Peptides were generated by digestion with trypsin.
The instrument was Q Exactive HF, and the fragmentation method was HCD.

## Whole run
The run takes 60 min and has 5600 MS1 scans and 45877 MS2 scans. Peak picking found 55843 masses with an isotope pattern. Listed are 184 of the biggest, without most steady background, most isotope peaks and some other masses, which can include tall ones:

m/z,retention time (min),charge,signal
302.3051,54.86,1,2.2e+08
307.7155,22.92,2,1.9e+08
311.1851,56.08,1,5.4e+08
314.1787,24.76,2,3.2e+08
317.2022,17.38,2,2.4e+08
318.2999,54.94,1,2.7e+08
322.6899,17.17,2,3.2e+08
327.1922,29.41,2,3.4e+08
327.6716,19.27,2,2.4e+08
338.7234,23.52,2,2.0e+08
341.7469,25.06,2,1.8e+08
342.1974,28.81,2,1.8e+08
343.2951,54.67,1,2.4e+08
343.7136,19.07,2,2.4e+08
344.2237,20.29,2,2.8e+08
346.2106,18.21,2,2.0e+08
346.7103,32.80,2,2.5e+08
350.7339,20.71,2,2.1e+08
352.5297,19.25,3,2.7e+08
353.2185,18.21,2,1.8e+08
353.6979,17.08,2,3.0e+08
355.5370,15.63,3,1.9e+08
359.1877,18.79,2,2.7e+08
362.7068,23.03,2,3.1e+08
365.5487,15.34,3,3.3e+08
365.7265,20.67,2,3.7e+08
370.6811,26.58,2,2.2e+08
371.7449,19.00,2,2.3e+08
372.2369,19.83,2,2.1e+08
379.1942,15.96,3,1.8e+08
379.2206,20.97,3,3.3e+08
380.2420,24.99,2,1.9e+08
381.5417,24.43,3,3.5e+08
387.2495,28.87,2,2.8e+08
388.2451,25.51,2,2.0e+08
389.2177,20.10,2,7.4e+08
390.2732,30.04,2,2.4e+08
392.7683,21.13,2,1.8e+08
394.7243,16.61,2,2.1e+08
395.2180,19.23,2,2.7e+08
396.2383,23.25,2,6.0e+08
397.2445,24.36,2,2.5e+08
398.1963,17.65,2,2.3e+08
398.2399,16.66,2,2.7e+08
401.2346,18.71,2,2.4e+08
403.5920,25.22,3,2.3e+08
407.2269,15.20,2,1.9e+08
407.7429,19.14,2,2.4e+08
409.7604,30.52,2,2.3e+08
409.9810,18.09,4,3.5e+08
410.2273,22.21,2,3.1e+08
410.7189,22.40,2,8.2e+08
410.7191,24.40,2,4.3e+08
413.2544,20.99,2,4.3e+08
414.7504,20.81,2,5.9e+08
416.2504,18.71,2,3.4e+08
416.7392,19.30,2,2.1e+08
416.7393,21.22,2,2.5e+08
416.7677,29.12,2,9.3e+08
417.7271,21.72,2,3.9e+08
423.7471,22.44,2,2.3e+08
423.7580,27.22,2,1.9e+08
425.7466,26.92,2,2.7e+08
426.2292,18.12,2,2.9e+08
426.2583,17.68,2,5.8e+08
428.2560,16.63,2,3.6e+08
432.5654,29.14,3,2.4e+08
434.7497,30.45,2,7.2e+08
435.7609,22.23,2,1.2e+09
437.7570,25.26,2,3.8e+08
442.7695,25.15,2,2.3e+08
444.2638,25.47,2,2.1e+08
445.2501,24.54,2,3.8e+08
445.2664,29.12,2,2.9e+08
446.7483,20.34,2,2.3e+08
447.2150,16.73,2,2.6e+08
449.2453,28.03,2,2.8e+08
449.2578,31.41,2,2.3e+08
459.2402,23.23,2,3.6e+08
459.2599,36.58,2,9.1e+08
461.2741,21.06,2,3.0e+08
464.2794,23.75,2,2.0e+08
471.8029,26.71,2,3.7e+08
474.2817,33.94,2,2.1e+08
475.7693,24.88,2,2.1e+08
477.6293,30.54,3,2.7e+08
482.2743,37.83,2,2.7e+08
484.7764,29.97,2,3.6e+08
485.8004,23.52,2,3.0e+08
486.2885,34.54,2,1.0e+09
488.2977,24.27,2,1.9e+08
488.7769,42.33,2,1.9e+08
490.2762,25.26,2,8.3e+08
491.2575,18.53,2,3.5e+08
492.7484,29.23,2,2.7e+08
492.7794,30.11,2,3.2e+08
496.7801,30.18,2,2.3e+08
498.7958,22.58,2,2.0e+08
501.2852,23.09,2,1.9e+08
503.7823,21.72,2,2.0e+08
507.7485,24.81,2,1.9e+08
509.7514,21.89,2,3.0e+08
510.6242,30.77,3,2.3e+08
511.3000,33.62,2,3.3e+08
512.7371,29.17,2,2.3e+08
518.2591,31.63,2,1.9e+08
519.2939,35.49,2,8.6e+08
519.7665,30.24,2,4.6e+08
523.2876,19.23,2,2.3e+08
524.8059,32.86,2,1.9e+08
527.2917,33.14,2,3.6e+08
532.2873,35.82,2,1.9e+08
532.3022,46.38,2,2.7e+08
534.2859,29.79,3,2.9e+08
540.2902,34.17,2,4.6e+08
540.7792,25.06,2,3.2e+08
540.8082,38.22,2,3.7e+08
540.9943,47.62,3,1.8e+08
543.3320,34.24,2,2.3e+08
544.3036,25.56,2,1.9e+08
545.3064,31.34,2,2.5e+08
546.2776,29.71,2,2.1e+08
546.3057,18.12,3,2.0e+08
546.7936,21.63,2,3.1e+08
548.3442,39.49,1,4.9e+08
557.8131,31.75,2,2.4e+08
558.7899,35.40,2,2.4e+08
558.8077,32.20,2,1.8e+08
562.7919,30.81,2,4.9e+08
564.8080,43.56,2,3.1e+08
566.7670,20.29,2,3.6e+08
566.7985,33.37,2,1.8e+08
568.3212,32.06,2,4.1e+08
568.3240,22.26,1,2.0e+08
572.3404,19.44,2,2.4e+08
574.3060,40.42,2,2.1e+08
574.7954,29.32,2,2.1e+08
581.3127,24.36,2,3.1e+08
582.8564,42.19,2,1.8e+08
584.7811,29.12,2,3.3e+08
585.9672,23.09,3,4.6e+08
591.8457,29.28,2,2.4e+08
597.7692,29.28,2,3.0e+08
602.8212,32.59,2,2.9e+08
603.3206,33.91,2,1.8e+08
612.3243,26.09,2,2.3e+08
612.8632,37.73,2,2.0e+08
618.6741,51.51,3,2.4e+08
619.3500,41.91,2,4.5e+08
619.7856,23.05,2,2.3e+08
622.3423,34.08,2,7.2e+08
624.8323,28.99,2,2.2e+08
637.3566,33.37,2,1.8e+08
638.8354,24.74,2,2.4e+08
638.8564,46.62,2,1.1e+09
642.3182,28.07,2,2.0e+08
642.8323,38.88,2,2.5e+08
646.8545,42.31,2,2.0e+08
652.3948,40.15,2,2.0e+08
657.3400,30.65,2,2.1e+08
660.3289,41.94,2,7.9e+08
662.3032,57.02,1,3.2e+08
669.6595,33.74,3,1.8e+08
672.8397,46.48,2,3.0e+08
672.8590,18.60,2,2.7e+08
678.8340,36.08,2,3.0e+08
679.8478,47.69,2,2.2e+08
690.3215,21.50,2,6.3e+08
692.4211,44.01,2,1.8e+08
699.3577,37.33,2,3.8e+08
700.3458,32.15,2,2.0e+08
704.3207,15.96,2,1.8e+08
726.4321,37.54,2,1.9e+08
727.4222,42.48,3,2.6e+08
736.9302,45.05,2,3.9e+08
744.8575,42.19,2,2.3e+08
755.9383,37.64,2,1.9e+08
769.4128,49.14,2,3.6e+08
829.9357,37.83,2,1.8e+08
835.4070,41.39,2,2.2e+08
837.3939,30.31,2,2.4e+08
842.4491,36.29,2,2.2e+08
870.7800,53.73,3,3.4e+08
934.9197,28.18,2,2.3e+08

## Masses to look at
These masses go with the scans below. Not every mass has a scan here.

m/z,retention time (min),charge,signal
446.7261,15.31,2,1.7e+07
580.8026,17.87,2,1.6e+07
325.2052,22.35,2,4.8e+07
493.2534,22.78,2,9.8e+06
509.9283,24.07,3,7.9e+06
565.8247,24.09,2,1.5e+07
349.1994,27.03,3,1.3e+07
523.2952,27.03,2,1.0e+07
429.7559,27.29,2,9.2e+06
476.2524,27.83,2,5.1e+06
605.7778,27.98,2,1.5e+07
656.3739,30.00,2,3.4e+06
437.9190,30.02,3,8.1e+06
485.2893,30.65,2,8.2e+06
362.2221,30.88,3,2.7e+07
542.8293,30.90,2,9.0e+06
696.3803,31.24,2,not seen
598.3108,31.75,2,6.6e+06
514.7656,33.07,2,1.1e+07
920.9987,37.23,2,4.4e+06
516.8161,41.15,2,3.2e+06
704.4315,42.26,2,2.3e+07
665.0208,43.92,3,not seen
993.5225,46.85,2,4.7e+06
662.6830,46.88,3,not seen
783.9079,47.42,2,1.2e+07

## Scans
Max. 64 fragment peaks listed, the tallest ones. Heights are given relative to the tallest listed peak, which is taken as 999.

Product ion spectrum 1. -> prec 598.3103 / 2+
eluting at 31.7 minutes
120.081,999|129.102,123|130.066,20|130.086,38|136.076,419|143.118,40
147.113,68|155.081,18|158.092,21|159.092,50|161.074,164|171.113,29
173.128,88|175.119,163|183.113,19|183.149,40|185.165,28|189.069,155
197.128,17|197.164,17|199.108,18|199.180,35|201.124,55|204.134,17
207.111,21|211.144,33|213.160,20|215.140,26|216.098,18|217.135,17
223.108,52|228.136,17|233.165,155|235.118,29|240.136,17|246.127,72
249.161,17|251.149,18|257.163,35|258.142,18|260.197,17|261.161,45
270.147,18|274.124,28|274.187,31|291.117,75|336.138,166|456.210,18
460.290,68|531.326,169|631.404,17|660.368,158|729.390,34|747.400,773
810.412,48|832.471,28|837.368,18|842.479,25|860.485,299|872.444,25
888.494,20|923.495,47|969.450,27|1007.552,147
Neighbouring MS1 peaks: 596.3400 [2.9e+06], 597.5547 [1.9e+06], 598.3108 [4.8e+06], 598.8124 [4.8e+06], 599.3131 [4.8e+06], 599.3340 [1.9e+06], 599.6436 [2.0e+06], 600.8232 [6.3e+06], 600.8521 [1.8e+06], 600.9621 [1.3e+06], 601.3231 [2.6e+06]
Peak assignments:
imm. F: 120.08
y1-17: 158.09
a2: 161.07
int(LS-28): 173.13
y1: 175.12
int(LS-18): 183.11
b2: 189.07
int(LS): 201.12
int(FL-28): 233.17
y2-17: 257.16
int(FL): 261.16
y2: 274.19
b3: 336.14
y4: 460.29
y5: 531.33
y6: 660.37
y7-18: 729.39
y7: 747.40
y8-18: 842.48
y8: 860.49
y9: 1007.55
Peptide: GMFLSEASVVR
Certainty: 99%

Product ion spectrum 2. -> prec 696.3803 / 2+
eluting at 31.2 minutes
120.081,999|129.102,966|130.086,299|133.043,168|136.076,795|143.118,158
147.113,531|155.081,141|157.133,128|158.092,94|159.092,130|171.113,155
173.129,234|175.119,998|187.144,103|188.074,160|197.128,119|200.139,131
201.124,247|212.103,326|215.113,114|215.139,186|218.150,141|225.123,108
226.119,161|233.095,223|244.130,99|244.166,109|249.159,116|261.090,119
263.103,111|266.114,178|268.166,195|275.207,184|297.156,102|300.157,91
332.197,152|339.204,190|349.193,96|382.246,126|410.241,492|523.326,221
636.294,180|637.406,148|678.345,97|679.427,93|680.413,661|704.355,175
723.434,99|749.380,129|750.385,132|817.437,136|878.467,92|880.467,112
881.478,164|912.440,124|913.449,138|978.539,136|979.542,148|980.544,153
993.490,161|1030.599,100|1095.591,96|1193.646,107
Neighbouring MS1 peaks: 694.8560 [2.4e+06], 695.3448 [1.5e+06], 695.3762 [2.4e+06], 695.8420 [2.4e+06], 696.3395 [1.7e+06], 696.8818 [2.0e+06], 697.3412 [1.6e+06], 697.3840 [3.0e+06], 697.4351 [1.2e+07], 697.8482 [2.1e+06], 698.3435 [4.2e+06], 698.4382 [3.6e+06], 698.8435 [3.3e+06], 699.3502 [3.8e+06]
Peak assignments:
y1-18: 129.10
y1-17: 130.09
y1: 147.11
a2: 173.13
y2-18: 200.14
b2: 201.12
y2: 218.15
y3: 349.19
y8: 878.47
Peptide: LSPNVTDITVMAK isolated at M+3
Certainty: 80%
Other candidates: none of these (prob. 20%)

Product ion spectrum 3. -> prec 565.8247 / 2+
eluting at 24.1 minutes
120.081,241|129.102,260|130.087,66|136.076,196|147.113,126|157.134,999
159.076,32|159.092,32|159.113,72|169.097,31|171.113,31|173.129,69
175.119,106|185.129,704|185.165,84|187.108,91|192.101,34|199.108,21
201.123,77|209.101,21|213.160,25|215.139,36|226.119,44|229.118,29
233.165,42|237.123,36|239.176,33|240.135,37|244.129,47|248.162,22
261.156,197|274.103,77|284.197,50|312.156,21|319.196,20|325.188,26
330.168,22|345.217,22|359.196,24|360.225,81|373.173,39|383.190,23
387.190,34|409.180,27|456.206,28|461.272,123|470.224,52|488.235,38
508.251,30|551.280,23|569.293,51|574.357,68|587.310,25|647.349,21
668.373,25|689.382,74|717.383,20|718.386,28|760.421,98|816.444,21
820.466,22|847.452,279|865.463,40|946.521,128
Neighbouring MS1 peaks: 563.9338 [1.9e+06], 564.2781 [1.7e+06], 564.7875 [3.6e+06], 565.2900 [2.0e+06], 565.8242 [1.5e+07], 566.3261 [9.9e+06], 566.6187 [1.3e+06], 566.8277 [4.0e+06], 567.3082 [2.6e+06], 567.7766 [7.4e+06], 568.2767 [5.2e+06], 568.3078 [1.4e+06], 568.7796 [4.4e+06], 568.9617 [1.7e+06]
Peak assignments:
y1-18: 129.10
y1-17: 130.09
y1: 147.11
a2: 157.13
int(SA): 159.08
int(VS-28): 159.11
int(VS-18): 169.10
int(TV-28): 173.13
b2: 185.13
int(LV-28): 185.17
int(VS): 187.11
int(TV): 201.12
int(LV): 213.16
int(IT): 215.14
int(DI): 229.12
y2-17: 244.13
y2: 261.16
int(SAD): 274.10
b3: 284.20
int(DIT-18): 312.16
int(DIT): 330.17
y3: 360.23
int(VSAD): 373.17
int(SADI): 387.19
y4: 461.27
y5: 574.36
y6: 689.38
y7: 760.42
y8: 847.45
y9: 946.52
Peptide: ALVSADITVNK
Certainty: 99%

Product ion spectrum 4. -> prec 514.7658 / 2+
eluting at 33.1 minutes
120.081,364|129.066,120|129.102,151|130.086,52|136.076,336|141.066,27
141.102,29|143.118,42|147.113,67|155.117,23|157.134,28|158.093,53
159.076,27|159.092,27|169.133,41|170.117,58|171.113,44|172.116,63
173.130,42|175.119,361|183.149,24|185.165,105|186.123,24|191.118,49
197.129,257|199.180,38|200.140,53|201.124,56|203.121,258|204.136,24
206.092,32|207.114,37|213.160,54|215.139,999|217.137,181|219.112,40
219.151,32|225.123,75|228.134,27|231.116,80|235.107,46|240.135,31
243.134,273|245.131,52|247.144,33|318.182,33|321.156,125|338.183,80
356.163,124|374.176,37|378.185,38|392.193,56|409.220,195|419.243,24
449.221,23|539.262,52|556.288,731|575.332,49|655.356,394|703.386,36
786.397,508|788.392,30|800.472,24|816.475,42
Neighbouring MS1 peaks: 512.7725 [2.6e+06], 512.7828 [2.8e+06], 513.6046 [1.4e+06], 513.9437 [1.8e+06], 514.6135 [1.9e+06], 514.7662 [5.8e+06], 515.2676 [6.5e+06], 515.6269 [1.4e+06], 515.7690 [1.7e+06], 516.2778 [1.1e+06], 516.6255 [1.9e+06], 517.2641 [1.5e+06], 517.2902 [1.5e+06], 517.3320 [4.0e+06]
Peak assignments:
imm. F: 120.08
imm. Y: 136.08
y1-17: 158.09
y1: 175.12
int(FA-28): 191.12
int(MV-28): 203.12
int(AY-28): 207.11
a2: 215.14
int(IM-28): 217.14
int(FA): 219.11
int(VF-28): 219.15
b2-18: 225.12
int(MV): 231.12
int(AY): 235.11
b2: 243.13
int(IM): 245.13
int(VF): 247.14
int(VFA): 318.18
y2-17: 321.16
y2: 338.18
b3-18: 356.16
b3: 374.18
int(MVF): 378.19
y3-17: 392.19
y3: 409.22
int(MVFA): 449.22
y4-17: 539.26
y4: 556.29
y5: 655.36
y6: 786.40
Peptide: EIMVFAYR
Certainty: 99%

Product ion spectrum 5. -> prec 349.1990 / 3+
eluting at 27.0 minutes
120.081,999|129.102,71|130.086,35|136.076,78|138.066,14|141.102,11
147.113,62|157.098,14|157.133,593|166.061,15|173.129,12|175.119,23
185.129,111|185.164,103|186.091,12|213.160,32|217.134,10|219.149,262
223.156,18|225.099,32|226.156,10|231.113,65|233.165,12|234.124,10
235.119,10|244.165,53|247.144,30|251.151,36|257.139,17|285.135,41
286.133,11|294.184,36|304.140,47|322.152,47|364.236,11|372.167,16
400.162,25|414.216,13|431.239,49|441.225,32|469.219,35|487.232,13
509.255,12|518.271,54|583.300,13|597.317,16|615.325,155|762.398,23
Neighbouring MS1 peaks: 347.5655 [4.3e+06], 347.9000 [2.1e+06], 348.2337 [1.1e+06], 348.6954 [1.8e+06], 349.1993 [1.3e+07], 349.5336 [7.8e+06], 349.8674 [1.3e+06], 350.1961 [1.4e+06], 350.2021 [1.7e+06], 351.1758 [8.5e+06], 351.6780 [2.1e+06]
Peak assignments:
imm. F: 120.08
y1-18: 129.10
y1-17: 130.09
y1: 147.11
a2: 157.13
b2: 185.13
int(LV-28): 185.16
int(LV): 213.16
int(VF-28): 219.15
int(SH): 225.10
int(VF): 247.14
int(HF-28): 257.14
int(HF): 285.14
y2: 294.18
int(PSH-18): 304.14
int(PSH): 322.15
int(SHF): 372.17
y3-17: 414.22
y3: 431.24
int(FPSH): 469.22
y4: 518.27
y5-18: 597.32
y5: 615.33
y6: 762.40
Peptide: ALVFPSHFK
Certainty: 99%

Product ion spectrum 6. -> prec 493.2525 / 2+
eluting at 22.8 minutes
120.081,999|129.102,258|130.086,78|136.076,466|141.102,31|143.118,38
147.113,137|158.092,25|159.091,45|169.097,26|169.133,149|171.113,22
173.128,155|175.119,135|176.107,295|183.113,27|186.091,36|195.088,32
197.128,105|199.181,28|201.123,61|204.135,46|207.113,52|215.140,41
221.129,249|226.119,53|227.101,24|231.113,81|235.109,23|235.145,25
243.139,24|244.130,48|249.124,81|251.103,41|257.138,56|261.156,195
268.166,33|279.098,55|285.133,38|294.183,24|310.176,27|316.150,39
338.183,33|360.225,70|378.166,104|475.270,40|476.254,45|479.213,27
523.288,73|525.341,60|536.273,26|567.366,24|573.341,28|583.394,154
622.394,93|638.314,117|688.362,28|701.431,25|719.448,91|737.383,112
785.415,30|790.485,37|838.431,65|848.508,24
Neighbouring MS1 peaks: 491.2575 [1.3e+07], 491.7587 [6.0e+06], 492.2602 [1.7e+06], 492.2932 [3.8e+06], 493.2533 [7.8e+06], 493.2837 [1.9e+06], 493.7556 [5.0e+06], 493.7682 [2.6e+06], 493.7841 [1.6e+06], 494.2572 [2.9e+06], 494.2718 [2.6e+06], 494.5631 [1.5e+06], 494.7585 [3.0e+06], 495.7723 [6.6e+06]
Peak assignments:
imm. F: 120.08
y1-18: 129.10
y1-17: 130.09
imm. Y: 136.08
y1: 147.11
int(TV-28): 173.13
int(TV-18): 183.11
int(TV): 201.12
a2: 221.13
b2-18: 231.11
y2-17: 244.13
b2: 249.12
int(DY-28): 251.10
y2: 261.16
int(DY): 279.10
int(TVD): 316.15
y3: 360.23
int(VDY): 378.17
int(TVDY): 479.21
y4: 523.29
y5: 638.31
y6: 737.38
y7: 838.43
Peptide: FTVDYVNK
Certainty: 99%

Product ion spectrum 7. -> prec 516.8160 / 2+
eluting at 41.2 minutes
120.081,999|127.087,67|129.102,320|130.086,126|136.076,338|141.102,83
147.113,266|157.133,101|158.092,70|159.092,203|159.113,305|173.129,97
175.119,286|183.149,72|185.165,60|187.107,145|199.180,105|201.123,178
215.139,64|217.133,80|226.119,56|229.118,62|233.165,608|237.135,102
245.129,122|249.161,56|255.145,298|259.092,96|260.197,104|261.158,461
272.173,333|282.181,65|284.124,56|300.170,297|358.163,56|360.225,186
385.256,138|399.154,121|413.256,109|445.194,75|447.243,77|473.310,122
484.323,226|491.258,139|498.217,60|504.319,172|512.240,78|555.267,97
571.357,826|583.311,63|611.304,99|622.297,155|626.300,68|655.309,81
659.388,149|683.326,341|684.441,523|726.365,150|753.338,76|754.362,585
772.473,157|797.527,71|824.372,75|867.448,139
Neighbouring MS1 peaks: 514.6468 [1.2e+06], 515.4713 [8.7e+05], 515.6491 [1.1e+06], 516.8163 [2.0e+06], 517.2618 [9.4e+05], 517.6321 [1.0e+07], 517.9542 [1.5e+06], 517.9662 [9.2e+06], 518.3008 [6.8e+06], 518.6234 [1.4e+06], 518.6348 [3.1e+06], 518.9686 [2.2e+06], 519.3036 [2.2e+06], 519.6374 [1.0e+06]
Peak assignments:
imm. F: 120.08
y1-18: 129.10
y1-17: 130.09
y1: 147.11
imm. W: 159.09
a2: 233.17
b2: 261.16
y3: 360.23
int(LWI): 413.26
y4: 473.31
y5: 659.39
b6: 772.47
Peptide: IFLWIVNK
Certainty: 99%
Likely co-fragmented peptide: VHGGGFAGAILSVIPR [z=3] - y1 175.12, b2 237.14, y2 272.17, y3 385.26, y4 484.32, b6 555.27, y5 571.36, b7 626.30, b8 683.33, y6 684.44, b9 754.36, y7 797.53, b10 867.45

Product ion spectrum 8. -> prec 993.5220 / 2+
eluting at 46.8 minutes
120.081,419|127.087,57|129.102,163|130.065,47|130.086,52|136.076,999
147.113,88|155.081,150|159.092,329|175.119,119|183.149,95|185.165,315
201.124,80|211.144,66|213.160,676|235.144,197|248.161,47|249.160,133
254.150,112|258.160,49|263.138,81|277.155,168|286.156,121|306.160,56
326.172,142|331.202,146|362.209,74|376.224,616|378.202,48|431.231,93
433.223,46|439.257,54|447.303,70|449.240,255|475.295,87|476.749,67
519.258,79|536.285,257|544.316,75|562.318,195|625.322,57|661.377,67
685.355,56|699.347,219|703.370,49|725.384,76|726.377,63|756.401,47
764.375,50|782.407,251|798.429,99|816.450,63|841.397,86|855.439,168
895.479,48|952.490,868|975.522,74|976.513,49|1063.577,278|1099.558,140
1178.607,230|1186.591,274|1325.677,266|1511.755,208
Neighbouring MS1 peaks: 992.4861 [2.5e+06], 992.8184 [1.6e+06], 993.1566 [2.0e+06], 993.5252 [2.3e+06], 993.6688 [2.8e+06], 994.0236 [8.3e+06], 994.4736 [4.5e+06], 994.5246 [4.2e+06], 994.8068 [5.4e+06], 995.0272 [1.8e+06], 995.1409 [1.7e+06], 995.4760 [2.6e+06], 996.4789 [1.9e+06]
Peak assignments:
imm. F: 120.08
y1-18: 129.10
y1-17: 130.09
imm. Y: 136.08
y1: 147.11
imm. W: 159.09
int(PI-28): 183.15
a2: 185.17
int(IS): 201.12
int(PI): 211.14
b2: 213.16
int(YV-28): 235.14
y2: 248.16
int(VW-28): 258.16
int(YV): 263.14
int(VW): 286.16
y3: 362.21
b3: 376.22
y4-18: 431.23
int(VWF): 433.22
y4: 449.24
b4: 475.30
y5-18: 544.32
y5: 562.32
b5: 661.38
y6: 725.38
y7: 782.41
y9-17: 975.52
y10: 1063.58
y11: 1178.61
y12: 1325.68
y13: 1511.76
Peptide: VLYVWFDAPIGYISNTK
Certainty: 99%
Likely co-fragmented peptide: LYTPLDIADTDYADDISFPGVYPYTR [z=3] - y1 175.12, b2 277.16, b3 378.20, y4 536.29, y5 699.35, b6 703.37, b7 816.45, y7 855.44, y8 952.49, y9 1099.56, y10 1186.59

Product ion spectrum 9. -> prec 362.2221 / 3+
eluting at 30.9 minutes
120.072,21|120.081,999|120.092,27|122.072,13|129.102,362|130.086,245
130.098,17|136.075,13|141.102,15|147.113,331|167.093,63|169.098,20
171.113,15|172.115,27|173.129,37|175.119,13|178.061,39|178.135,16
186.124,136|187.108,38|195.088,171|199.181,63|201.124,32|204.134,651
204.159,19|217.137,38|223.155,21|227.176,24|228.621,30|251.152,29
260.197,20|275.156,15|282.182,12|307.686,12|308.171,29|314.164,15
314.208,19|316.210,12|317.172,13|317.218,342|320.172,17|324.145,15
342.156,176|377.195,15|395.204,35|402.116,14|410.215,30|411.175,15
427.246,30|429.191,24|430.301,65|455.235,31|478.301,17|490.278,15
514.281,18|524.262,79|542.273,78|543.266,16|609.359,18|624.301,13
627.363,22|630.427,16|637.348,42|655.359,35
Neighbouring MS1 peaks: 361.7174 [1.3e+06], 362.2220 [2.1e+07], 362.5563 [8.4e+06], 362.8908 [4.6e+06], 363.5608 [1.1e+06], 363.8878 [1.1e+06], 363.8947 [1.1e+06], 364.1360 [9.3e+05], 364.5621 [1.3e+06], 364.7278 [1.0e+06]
Peak assignments:
imm. F: 120.08
y1-18: 129.10
y1-17: 130.09
y1: 147.11
int(GH-28): 167.09
int(LG): 171.11
int(IS-28): 173.13
y2-18: 186.12
y2-17: 187.11
int(GH): 195.09
int(LI-28): 199.18
int(IS): 201.12
y2: 204.13
int(HI-28): 223.16
int(LI): 227.18
int(HI): 251.15
int(GHI): 308.17
a3: 314.16
int(ISL): 314.21
y3: 317.22
b3-18: 324.15
b3: 342.16
int(GHIS): 395.20
a4: 427.25
y4: 430.30
b4: 455.24
a5: 514.28
b5-18: 524.26
b5: 542.27
a6: 627.36
b6-18: 637.35
b6: 655.36
Peptide: FGHISLILGK
Certainty: 99%

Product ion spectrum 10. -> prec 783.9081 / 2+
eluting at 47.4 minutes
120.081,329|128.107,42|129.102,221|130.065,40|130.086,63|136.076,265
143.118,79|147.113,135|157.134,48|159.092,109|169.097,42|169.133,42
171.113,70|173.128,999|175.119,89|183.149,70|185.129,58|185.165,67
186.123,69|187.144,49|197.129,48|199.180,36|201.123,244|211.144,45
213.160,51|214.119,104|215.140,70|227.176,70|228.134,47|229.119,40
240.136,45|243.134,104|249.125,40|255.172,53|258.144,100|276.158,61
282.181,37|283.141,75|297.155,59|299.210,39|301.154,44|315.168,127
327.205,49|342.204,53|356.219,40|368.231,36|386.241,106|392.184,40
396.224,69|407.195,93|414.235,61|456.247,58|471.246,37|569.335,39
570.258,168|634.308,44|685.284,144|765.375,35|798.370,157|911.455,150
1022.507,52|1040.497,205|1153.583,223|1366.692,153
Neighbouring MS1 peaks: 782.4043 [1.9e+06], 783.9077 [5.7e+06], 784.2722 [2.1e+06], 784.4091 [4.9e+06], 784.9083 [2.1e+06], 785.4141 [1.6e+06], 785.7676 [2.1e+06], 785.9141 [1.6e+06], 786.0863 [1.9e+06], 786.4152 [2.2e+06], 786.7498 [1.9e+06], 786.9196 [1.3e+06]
Peak assignments:
y1-18: 129.10
y1-17: 130.09
imm. Y: 136.08
int(IG-28): 143.12
y1: 147.11
int(IG): 171.11
a2: 173.13
int(VI-28): 185.17
int(IL-28): 199.18
b2: 201.12
int(VI): 213.16
int(GGV): 214.12
int(IE-28): 215.14
int(IL): 227.18
int(IGG): 228.13
int(LD): 229.12
b3-18: 240.14
int(IE): 243.13
b3: 258.14
y2: 276.16
b4-18: 297.16
b4: 315.17
int(IGGV): 327.21
int(VIE): 342.20
int(IEI): 356.22
a5: 386.24
int(LDY): 392.18
b5-18: 396.22
y3: 407.20
b5: 414.24
int(EILD): 471.25
y4: 570.26
y5: 685.28
y6: 798.37
y7: 911.46
y8: 1040.50
y9: 1153.58
y12: 1366.69
Peptide: SIGGVIEILDYMEK
Certainty: 99%

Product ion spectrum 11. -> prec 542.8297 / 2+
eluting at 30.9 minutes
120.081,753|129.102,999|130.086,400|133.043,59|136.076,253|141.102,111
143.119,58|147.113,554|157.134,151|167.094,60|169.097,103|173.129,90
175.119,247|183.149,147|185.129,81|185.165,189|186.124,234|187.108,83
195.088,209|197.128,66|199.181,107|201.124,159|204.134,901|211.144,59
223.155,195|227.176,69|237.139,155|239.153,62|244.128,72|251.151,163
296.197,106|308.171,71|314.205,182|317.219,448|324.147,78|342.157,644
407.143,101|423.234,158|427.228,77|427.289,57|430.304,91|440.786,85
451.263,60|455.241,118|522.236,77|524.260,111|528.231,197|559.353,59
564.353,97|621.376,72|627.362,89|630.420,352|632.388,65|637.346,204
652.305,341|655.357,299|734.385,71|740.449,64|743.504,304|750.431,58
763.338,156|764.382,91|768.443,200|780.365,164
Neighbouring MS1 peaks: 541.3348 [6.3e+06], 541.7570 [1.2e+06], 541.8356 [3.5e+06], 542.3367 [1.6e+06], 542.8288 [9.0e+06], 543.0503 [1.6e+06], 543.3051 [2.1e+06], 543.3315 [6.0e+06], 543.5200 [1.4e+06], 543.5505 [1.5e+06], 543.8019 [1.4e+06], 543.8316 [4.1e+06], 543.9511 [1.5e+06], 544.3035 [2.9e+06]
Same neutral mass as scan 9, in a different charge state and at about the same time. Recurring here: scan 9's b3, b4, b6, y1, y2, y3 and y4.
Peak assignments:
imm. F: 120.08
y1-18: 129.10
y1-17: 130.09
y1: 147.11
int(GH-28): 167.09
int(IS-28): 173.13
y2-18: 186.12
y2-17: 187.11
int(GH): 195.09
int(LI-28): 199.18
int(IS): 201.12
y2: 204.13
int(HI-28): 223.16
int(LI): 227.18
int(HI): 251.15
int(GHI): 308.17
y3: 317.22
b3-18: 324.15
b3: 342.16
int(ISLI): 427.29
y4: 430.30
y8(2+): 440.79
b4: 455.24
b5-18: 524.26
a6: 627.36
y6: 630.42
b6-18: 637.35
b6: 655.36
a7: 740.45
y7: 743.50
b7-18: 750.43
b7: 768.44
Peptide: FGHISLILGK
Certainty: 99%

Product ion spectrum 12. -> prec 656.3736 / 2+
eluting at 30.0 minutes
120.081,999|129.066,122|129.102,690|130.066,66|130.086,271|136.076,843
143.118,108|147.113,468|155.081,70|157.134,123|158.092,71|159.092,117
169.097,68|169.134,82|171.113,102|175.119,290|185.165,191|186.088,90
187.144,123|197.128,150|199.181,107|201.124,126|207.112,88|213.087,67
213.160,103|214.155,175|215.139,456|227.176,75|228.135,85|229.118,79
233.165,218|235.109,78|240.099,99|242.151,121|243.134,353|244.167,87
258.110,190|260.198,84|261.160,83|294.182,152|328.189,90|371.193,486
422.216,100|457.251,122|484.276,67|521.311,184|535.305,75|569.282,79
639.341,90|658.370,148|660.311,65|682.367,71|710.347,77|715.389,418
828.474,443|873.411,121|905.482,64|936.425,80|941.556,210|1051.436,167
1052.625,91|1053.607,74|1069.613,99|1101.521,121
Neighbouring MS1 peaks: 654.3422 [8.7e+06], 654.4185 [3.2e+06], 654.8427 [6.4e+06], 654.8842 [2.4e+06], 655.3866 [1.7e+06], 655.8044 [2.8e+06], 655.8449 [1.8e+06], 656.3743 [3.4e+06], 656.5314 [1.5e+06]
Peak assignments:
imm. F: 120.08
y1-18: 129.10
y1-17: 130.09
int(LG-28): 143.12
y1: 147.11
int(LG): 171.11
int(IL-28): 199.18
int(QI-28): 214.16
a2: 215.14
int(IL): 227.18
int(GGL): 228.14
int(LF-28): 233.17
int(EQ-18): 240.10
int(QI): 242.15
b2: 243.13
int(EQ): 258.11
int(LF): 261.16
y2: 294.18
b3: 371.19
b4: 484.28
y5: 521.31
y10(2+): 535.31
y6: 658.37
y7: 715.39
y8: 828.47
b9: 905.48
y9: 941.56
y10: 1069.61
Peptide: IEQILGHGGLFK
Certainty: 99%

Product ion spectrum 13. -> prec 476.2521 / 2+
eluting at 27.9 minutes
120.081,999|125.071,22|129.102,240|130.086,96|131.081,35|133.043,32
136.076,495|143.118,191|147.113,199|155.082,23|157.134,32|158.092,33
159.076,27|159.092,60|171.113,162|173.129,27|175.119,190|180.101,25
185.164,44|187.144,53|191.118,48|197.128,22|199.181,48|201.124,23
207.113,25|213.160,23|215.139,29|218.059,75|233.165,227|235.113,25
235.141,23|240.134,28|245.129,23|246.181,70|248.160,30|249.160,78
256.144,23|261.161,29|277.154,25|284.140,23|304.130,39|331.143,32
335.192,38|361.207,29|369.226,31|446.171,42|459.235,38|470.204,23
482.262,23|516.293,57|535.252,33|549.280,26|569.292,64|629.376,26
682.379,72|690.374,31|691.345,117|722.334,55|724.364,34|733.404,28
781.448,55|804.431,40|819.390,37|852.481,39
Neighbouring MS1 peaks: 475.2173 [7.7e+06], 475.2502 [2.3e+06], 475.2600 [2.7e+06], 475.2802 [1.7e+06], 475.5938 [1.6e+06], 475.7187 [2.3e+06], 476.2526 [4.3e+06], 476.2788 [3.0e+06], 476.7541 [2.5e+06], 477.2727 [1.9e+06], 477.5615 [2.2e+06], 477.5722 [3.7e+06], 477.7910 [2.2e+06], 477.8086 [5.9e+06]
Peak assignments:
imm. F: 120.08
y1-18: 129.10
y1-17: 130.09
imm. C(cam): 133.04
y1: 147.11
a2: 233.17
y2: 246.18
b2: 261.16
int(LGC(cam)): 331.14
y3: 361.21
int(GC(cam)ID): 446.17
y6: 691.35
y7: 804.43
Peptide: FLGC(cam)IDVK
Certainty: 98%

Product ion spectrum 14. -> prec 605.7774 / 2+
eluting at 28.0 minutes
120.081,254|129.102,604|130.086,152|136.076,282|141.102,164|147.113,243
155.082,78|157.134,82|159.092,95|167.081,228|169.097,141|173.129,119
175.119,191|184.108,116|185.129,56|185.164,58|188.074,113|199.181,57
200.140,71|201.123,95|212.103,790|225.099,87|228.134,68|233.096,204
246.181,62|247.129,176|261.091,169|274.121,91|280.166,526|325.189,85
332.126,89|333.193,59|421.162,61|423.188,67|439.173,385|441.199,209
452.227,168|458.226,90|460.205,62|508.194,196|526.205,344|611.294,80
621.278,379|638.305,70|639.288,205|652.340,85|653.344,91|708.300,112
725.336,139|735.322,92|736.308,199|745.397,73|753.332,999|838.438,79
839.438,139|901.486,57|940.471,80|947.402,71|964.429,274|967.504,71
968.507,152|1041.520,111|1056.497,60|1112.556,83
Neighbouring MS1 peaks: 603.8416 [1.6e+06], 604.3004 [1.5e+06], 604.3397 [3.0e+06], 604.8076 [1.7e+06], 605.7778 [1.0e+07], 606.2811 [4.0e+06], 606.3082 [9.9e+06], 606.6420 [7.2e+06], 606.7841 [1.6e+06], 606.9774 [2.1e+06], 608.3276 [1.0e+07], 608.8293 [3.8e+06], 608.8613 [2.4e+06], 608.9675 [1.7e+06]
Peak assignments:
imm. W: 159.09
y2: 247.13
a2: 274.12
int(LNP): 325.19
b3-18: 421.16
b3: 439.17
y4-17: 441.20
int(HSLN): 452.23
y4: 458.23
b4-18: 508.19
b4: 526.21
a5: 611.29
b5-18: 621.28
b5: 639.29
a6: 725.34
b6-18: 735.32
b6-17: 736.31
b6: 753.33
b8-17: 947.40
b8: 964.43
Peptide: DWHSLNPNID
Certainty: 99%

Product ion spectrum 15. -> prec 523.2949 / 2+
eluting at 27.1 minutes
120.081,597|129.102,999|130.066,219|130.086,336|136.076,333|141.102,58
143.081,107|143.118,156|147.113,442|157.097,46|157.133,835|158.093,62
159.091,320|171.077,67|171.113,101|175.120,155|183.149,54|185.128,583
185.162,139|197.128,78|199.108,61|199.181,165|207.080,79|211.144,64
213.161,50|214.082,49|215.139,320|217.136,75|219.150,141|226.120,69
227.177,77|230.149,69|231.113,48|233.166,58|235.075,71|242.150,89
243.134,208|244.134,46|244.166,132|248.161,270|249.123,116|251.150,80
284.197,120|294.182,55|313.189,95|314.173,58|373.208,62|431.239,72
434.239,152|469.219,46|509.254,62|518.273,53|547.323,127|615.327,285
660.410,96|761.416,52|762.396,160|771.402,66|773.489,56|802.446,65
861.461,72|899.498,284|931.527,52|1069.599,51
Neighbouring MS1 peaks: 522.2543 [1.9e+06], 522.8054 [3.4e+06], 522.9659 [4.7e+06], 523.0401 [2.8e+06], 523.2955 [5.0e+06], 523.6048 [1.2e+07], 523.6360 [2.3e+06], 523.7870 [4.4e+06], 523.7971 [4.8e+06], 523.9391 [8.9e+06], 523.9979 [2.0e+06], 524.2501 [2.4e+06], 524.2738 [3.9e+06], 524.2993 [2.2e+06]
Same neutral mass as scan 5, at another charge and at about the same time. The peaks in common include that scan's b2, y1, y2, y3, y4, y5 and y6.
Peak assignments:
imm. F: 120.08
y1-18: 129.10
y1-17: 130.09
y1: 147.11
a2: 157.13
b2: 185.13
b3: 284.20
y2: 294.18
y3: 431.24
int(FPSH): 469.22
y4: 518.27
y5: 615.33
y6: 762.40
y7: 861.46
Peptide: ALVFPSHFK
Certainty: 99%
Likely co-fragmented peptide: LEAAIGIPEEQLRK [z=3] - b2 243.13, b3 314.17, y6 802.45, y7 899.50, y9 1069.60

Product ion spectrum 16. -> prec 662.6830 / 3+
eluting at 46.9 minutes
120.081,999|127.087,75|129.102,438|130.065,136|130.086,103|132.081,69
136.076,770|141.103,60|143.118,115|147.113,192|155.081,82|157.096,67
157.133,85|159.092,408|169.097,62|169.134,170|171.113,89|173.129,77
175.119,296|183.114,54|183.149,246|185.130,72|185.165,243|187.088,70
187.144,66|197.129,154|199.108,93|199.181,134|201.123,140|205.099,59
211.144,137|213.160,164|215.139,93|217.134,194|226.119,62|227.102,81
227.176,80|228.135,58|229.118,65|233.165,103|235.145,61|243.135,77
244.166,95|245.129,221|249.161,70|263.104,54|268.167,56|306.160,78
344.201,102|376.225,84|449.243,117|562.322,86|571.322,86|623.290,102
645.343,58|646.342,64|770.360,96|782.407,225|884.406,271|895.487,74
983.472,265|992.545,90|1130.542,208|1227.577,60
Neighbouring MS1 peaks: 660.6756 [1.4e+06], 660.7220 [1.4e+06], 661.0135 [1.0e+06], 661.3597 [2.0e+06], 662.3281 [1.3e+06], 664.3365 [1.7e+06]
The same neutral mass as scan 8, in a different charge state and at about the same time. Shared peaks include that scan's b2, b3, y1, y4, y5 and y7.
Peak assignments:
imm. F: 120.08
y1-18: 129.10
y1-17: 130.09
imm. Y: 136.08
y1: 147.11
imm. W: 159.09
a2: 185.17
b2: 213.16
int(PIG): 268.17
b3: 376.23
y4: 449.24
y5: 562.32
y7: 782.41
y8: 895.49
y9: 992.55
Peptide: VLYVWFDAPIGYISNTK
Certainty: 99%

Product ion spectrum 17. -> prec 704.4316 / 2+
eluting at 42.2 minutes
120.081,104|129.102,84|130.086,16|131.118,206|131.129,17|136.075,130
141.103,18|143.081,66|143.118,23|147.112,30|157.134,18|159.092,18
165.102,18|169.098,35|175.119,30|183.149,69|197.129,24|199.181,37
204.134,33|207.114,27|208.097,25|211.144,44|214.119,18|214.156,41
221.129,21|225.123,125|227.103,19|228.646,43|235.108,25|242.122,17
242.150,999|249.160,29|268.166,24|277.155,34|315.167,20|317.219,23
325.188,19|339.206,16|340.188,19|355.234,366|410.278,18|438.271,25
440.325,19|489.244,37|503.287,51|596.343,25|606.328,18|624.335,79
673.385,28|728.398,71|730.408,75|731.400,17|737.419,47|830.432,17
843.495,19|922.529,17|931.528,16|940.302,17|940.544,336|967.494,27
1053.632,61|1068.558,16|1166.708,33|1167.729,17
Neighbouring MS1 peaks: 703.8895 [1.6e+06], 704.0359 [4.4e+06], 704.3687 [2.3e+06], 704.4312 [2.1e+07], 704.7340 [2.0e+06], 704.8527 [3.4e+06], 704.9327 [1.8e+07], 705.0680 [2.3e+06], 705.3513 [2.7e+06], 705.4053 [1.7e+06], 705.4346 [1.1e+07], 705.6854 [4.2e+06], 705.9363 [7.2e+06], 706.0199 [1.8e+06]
Peak assignments:
y1-18: 129.10
y1-17: 130.09
y1: 147.11
int(IP-28): 183.15
y2: 204.13
int(IP): 211.14
a2: 214.16
b2-17: 225.12
b2: 242.15
int(PLG): 268.17
y3: 317.22
int(PLGG): 325.19
b3: 355.23
int(PLGGL): 438.27
y5: 503.29
y7: 673.39
y8: 730.41
y9: 843.50
y10-18: 922.53
y10: 940.54
y11: 1053.63
y12: 1166.71
Peptide: LQIIPLGGLGEIGK
Certainty: 99%
Likely co-fragmented peptide: AAATFQPELLTHILDGGAER [z=3] - b2 143.08, y1 175.12, b3 214.12, b4 315.17, y5 489.24, y8 830.43, y9 967.49

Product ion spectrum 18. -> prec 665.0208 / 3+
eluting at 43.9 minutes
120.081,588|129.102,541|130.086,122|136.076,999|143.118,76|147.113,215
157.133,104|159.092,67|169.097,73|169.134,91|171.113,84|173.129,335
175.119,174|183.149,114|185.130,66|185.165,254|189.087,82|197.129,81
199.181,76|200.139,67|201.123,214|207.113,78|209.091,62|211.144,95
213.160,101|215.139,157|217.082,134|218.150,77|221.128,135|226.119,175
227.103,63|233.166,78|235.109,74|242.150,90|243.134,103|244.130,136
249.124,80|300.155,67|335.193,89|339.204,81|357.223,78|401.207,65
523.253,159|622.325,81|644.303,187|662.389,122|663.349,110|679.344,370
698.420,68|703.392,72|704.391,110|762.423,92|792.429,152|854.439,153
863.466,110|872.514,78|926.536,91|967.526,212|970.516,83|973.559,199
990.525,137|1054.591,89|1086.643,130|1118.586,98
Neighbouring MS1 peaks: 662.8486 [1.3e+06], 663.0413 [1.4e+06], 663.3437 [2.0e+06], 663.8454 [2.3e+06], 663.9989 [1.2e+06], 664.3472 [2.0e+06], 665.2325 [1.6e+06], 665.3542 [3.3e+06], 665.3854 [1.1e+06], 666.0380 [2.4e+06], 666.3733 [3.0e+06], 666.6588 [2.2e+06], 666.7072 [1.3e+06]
Peak assignments:
y1-18: 129.10
y1-17: 130.09
imm. Y: 136.08
y1: 147.11
y3-18(2+): 159.09
int(ALG): 242.15
y3: 335.19
y5: 523.25
y6: 622.33
b5: 644.30
y7: 679.34
y8: 792.43
b7: 854.44
y9: 863.47
b8: 967.53
Peptide: YTHLEPILYALGVGMSTK
Certainty: 99%

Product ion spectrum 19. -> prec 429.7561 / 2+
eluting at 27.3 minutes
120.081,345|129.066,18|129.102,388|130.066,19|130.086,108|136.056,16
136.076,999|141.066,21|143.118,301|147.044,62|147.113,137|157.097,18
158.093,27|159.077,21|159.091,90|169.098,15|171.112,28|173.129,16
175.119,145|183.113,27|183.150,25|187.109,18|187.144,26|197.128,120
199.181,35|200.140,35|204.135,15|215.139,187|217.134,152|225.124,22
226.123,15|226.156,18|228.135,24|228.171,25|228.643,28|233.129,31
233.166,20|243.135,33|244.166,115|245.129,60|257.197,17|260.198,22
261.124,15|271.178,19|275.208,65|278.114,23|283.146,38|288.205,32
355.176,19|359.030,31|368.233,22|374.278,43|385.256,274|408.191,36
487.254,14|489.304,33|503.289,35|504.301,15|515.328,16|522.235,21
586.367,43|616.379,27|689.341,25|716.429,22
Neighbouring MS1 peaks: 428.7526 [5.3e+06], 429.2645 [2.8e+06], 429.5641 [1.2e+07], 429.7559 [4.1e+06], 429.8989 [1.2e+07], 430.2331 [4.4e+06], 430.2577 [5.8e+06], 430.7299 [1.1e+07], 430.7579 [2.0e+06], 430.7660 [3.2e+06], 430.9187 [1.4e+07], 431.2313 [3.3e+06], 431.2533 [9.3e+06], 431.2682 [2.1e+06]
Peak assignments: none made
Peptide: unknown

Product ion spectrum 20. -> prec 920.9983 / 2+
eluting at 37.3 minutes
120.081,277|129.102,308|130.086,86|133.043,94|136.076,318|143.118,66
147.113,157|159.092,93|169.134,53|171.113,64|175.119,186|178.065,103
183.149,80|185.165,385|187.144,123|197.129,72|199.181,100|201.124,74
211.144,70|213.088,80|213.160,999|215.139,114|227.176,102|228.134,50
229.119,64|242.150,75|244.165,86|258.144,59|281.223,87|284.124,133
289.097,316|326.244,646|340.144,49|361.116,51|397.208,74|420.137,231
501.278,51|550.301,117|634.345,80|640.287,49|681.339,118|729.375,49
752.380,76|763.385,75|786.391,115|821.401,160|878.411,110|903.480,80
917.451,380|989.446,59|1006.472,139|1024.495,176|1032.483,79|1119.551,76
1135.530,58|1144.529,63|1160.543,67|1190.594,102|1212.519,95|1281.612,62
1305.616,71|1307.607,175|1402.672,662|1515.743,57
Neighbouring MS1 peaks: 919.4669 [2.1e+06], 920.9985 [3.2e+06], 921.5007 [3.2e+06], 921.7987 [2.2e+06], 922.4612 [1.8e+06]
Peak assignments:
y1-18: 129.10
y1-17: 130.09
int(GL-28): 143.12
y1: 147.11
int(GL): 171.11
int(LP-28): 183.15
a2: 185.17
int(LL-28): 199.18
int(LP): 211.14
int(PD): 213.09
b2: 213.16
int(LL): 227.18
int(IQ): 242.15
y2-18: 258.14
int(PDA): 284.12
b3: 326.24
int(LPDA): 397.21
y6: 634.35
y7: 763.39
y8: 878.41
y9-17: 989.45
y9: 1006.47
y10: 1119.55
y11: 1190.59
y12: 1305.62
y13: 1402.67
y14: 1515.74
Peptide: IVLLPDAIQDESTGLEK
Certainty: 99%

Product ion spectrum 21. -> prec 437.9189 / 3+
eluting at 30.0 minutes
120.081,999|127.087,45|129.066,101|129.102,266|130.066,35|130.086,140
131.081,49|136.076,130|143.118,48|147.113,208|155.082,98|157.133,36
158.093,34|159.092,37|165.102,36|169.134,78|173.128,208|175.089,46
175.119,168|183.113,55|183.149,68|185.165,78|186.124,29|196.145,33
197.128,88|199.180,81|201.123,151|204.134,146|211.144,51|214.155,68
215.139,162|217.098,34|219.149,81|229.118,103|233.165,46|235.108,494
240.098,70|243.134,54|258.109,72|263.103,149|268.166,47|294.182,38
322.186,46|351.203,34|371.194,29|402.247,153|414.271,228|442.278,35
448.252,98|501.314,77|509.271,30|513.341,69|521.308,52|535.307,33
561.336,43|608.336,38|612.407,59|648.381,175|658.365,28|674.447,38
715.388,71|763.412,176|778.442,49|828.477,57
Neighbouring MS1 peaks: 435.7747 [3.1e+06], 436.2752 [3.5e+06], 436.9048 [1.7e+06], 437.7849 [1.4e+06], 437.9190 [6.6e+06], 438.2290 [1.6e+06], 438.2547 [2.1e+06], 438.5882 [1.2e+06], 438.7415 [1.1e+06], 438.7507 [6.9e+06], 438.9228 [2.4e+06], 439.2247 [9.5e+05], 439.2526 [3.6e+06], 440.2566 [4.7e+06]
The same neutral mass as scan 12, at another charge and at about the same time. Recurring here: that scan's b3, y1, y2, y5, y6, y7, y8 and y10(2+).
Peak assignments:
imm. F: 120.08
y1-18: 129.10
y1-17: 130.09
y1: 147.11
y3(2+): 204.13
a2: 215.14
b2: 243.13
y2: 294.18
b3: 371.19
y5: 521.31
y10(2+): 535.31
y6: 658.37
y7: 715.39
y8: 828.48
Peptide: IEQILGHGGLFK
Certainty: 99%

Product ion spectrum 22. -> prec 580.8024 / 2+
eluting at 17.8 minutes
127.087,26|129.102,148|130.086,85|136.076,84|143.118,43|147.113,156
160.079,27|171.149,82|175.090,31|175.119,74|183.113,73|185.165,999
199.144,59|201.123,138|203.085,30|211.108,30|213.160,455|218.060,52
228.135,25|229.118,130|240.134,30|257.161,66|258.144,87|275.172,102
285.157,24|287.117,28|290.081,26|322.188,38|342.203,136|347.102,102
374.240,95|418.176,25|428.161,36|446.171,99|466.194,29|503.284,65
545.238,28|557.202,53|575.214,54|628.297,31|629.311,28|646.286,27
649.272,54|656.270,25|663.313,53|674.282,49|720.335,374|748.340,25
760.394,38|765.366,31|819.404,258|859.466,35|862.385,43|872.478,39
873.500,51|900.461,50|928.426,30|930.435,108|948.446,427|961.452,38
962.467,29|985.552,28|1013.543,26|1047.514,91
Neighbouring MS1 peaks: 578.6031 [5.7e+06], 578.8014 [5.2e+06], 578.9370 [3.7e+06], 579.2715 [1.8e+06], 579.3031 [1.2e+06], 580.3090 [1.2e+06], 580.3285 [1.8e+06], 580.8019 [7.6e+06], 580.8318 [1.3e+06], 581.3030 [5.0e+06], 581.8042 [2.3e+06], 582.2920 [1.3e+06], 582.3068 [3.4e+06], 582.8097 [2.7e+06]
Peak assignments:
y1-18: 129.10
y1-17: 130.09
y1: 147.11
a2: 185.17
int(VE-28): 201.12
int(VE-18): 211.11
b2: 213.16
int(GC(cam)): 218.06
int(VQ): 228.14
int(VE): 229.12
y2-18: 257.16
y2-17: 258.14
y2: 275.17
int(C(cam)E): 290.08
b3: 342.20
int(GC(cam)E): 347.10
y3: 374.24
int(EVGC(cam)): 446.17
y4: 503.28
y5-17: 646.29
y5: 663.31
y6: 720.34
y7: 819.40
y8-18: 930.44
y8: 948.45
y9: 1047.51
Peptide: IVEVGC(cam)EVQK
Certainty: 99%

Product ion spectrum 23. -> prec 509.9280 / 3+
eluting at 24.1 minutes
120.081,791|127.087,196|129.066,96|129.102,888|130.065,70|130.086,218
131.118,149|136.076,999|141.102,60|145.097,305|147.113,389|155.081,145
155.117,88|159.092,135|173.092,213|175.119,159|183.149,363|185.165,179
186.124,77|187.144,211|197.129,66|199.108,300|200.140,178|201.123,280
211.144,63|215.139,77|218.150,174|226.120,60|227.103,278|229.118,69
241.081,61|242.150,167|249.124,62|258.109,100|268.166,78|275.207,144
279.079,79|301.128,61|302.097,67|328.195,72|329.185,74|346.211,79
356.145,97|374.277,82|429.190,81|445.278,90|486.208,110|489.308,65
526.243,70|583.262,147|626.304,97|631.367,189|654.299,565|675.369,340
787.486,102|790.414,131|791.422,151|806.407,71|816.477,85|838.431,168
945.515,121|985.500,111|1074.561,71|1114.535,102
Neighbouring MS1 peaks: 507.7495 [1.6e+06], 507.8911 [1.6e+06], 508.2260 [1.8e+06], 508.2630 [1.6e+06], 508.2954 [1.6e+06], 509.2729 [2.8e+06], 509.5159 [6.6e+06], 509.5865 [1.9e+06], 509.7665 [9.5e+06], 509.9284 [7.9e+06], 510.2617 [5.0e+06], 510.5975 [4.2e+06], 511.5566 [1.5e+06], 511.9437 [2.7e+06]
Peak assignments:
imm. F: 120.08
y1-18: 129.10
y1-17: 130.09
imm. Y: 136.08
a2: 145.10
y1: 147.11
b2-18: 155.08
b2: 173.09
b3-18: 268.17
y2: 275.21
int(GED): 302.10
y6-18(2+): 329.19
y3: 374.28
y4: 489.31
y6: 675.37
y7: 838.43
y8: 985.50
y9: 1114.54
Peptide: ATLQEFYGEDVKK
Certainty: 99%

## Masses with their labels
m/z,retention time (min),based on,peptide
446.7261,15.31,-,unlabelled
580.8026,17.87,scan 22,IVEVGC(cam)EVQK
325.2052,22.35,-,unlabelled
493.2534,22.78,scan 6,FTVDYVNK
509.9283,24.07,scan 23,ATLQEFYGEDVKK
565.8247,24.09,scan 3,ALVSADITVNK
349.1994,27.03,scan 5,ALVFPSHFK
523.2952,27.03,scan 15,ALVFPSHFK
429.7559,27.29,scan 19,unlabelled
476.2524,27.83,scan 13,FLGC(cam)IDVK
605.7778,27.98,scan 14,DWHSLNPNID
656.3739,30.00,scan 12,IEQILGHGGLFK
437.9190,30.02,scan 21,IEQILGHGGLFK
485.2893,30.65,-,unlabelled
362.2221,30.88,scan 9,FGHISLILGK
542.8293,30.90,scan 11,FGHISLILGK
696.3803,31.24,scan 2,LSPNVTDITVMAK isolated at M+3 (uncertain)
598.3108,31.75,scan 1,GMFLSEASVVR
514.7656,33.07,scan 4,EIMVFAYR
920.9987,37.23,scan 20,IVLLPDAIQDESTGLEK
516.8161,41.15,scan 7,IFLWIVNK
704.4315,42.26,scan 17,LQIIPLGGLGEIGK
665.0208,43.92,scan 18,YTHLEPILYALGVGMSTK
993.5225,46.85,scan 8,VLYVWFDAPIGYISNTK
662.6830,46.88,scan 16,VLYVWFDAPIGYISNTK
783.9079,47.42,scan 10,SIGGVIEILDYMEK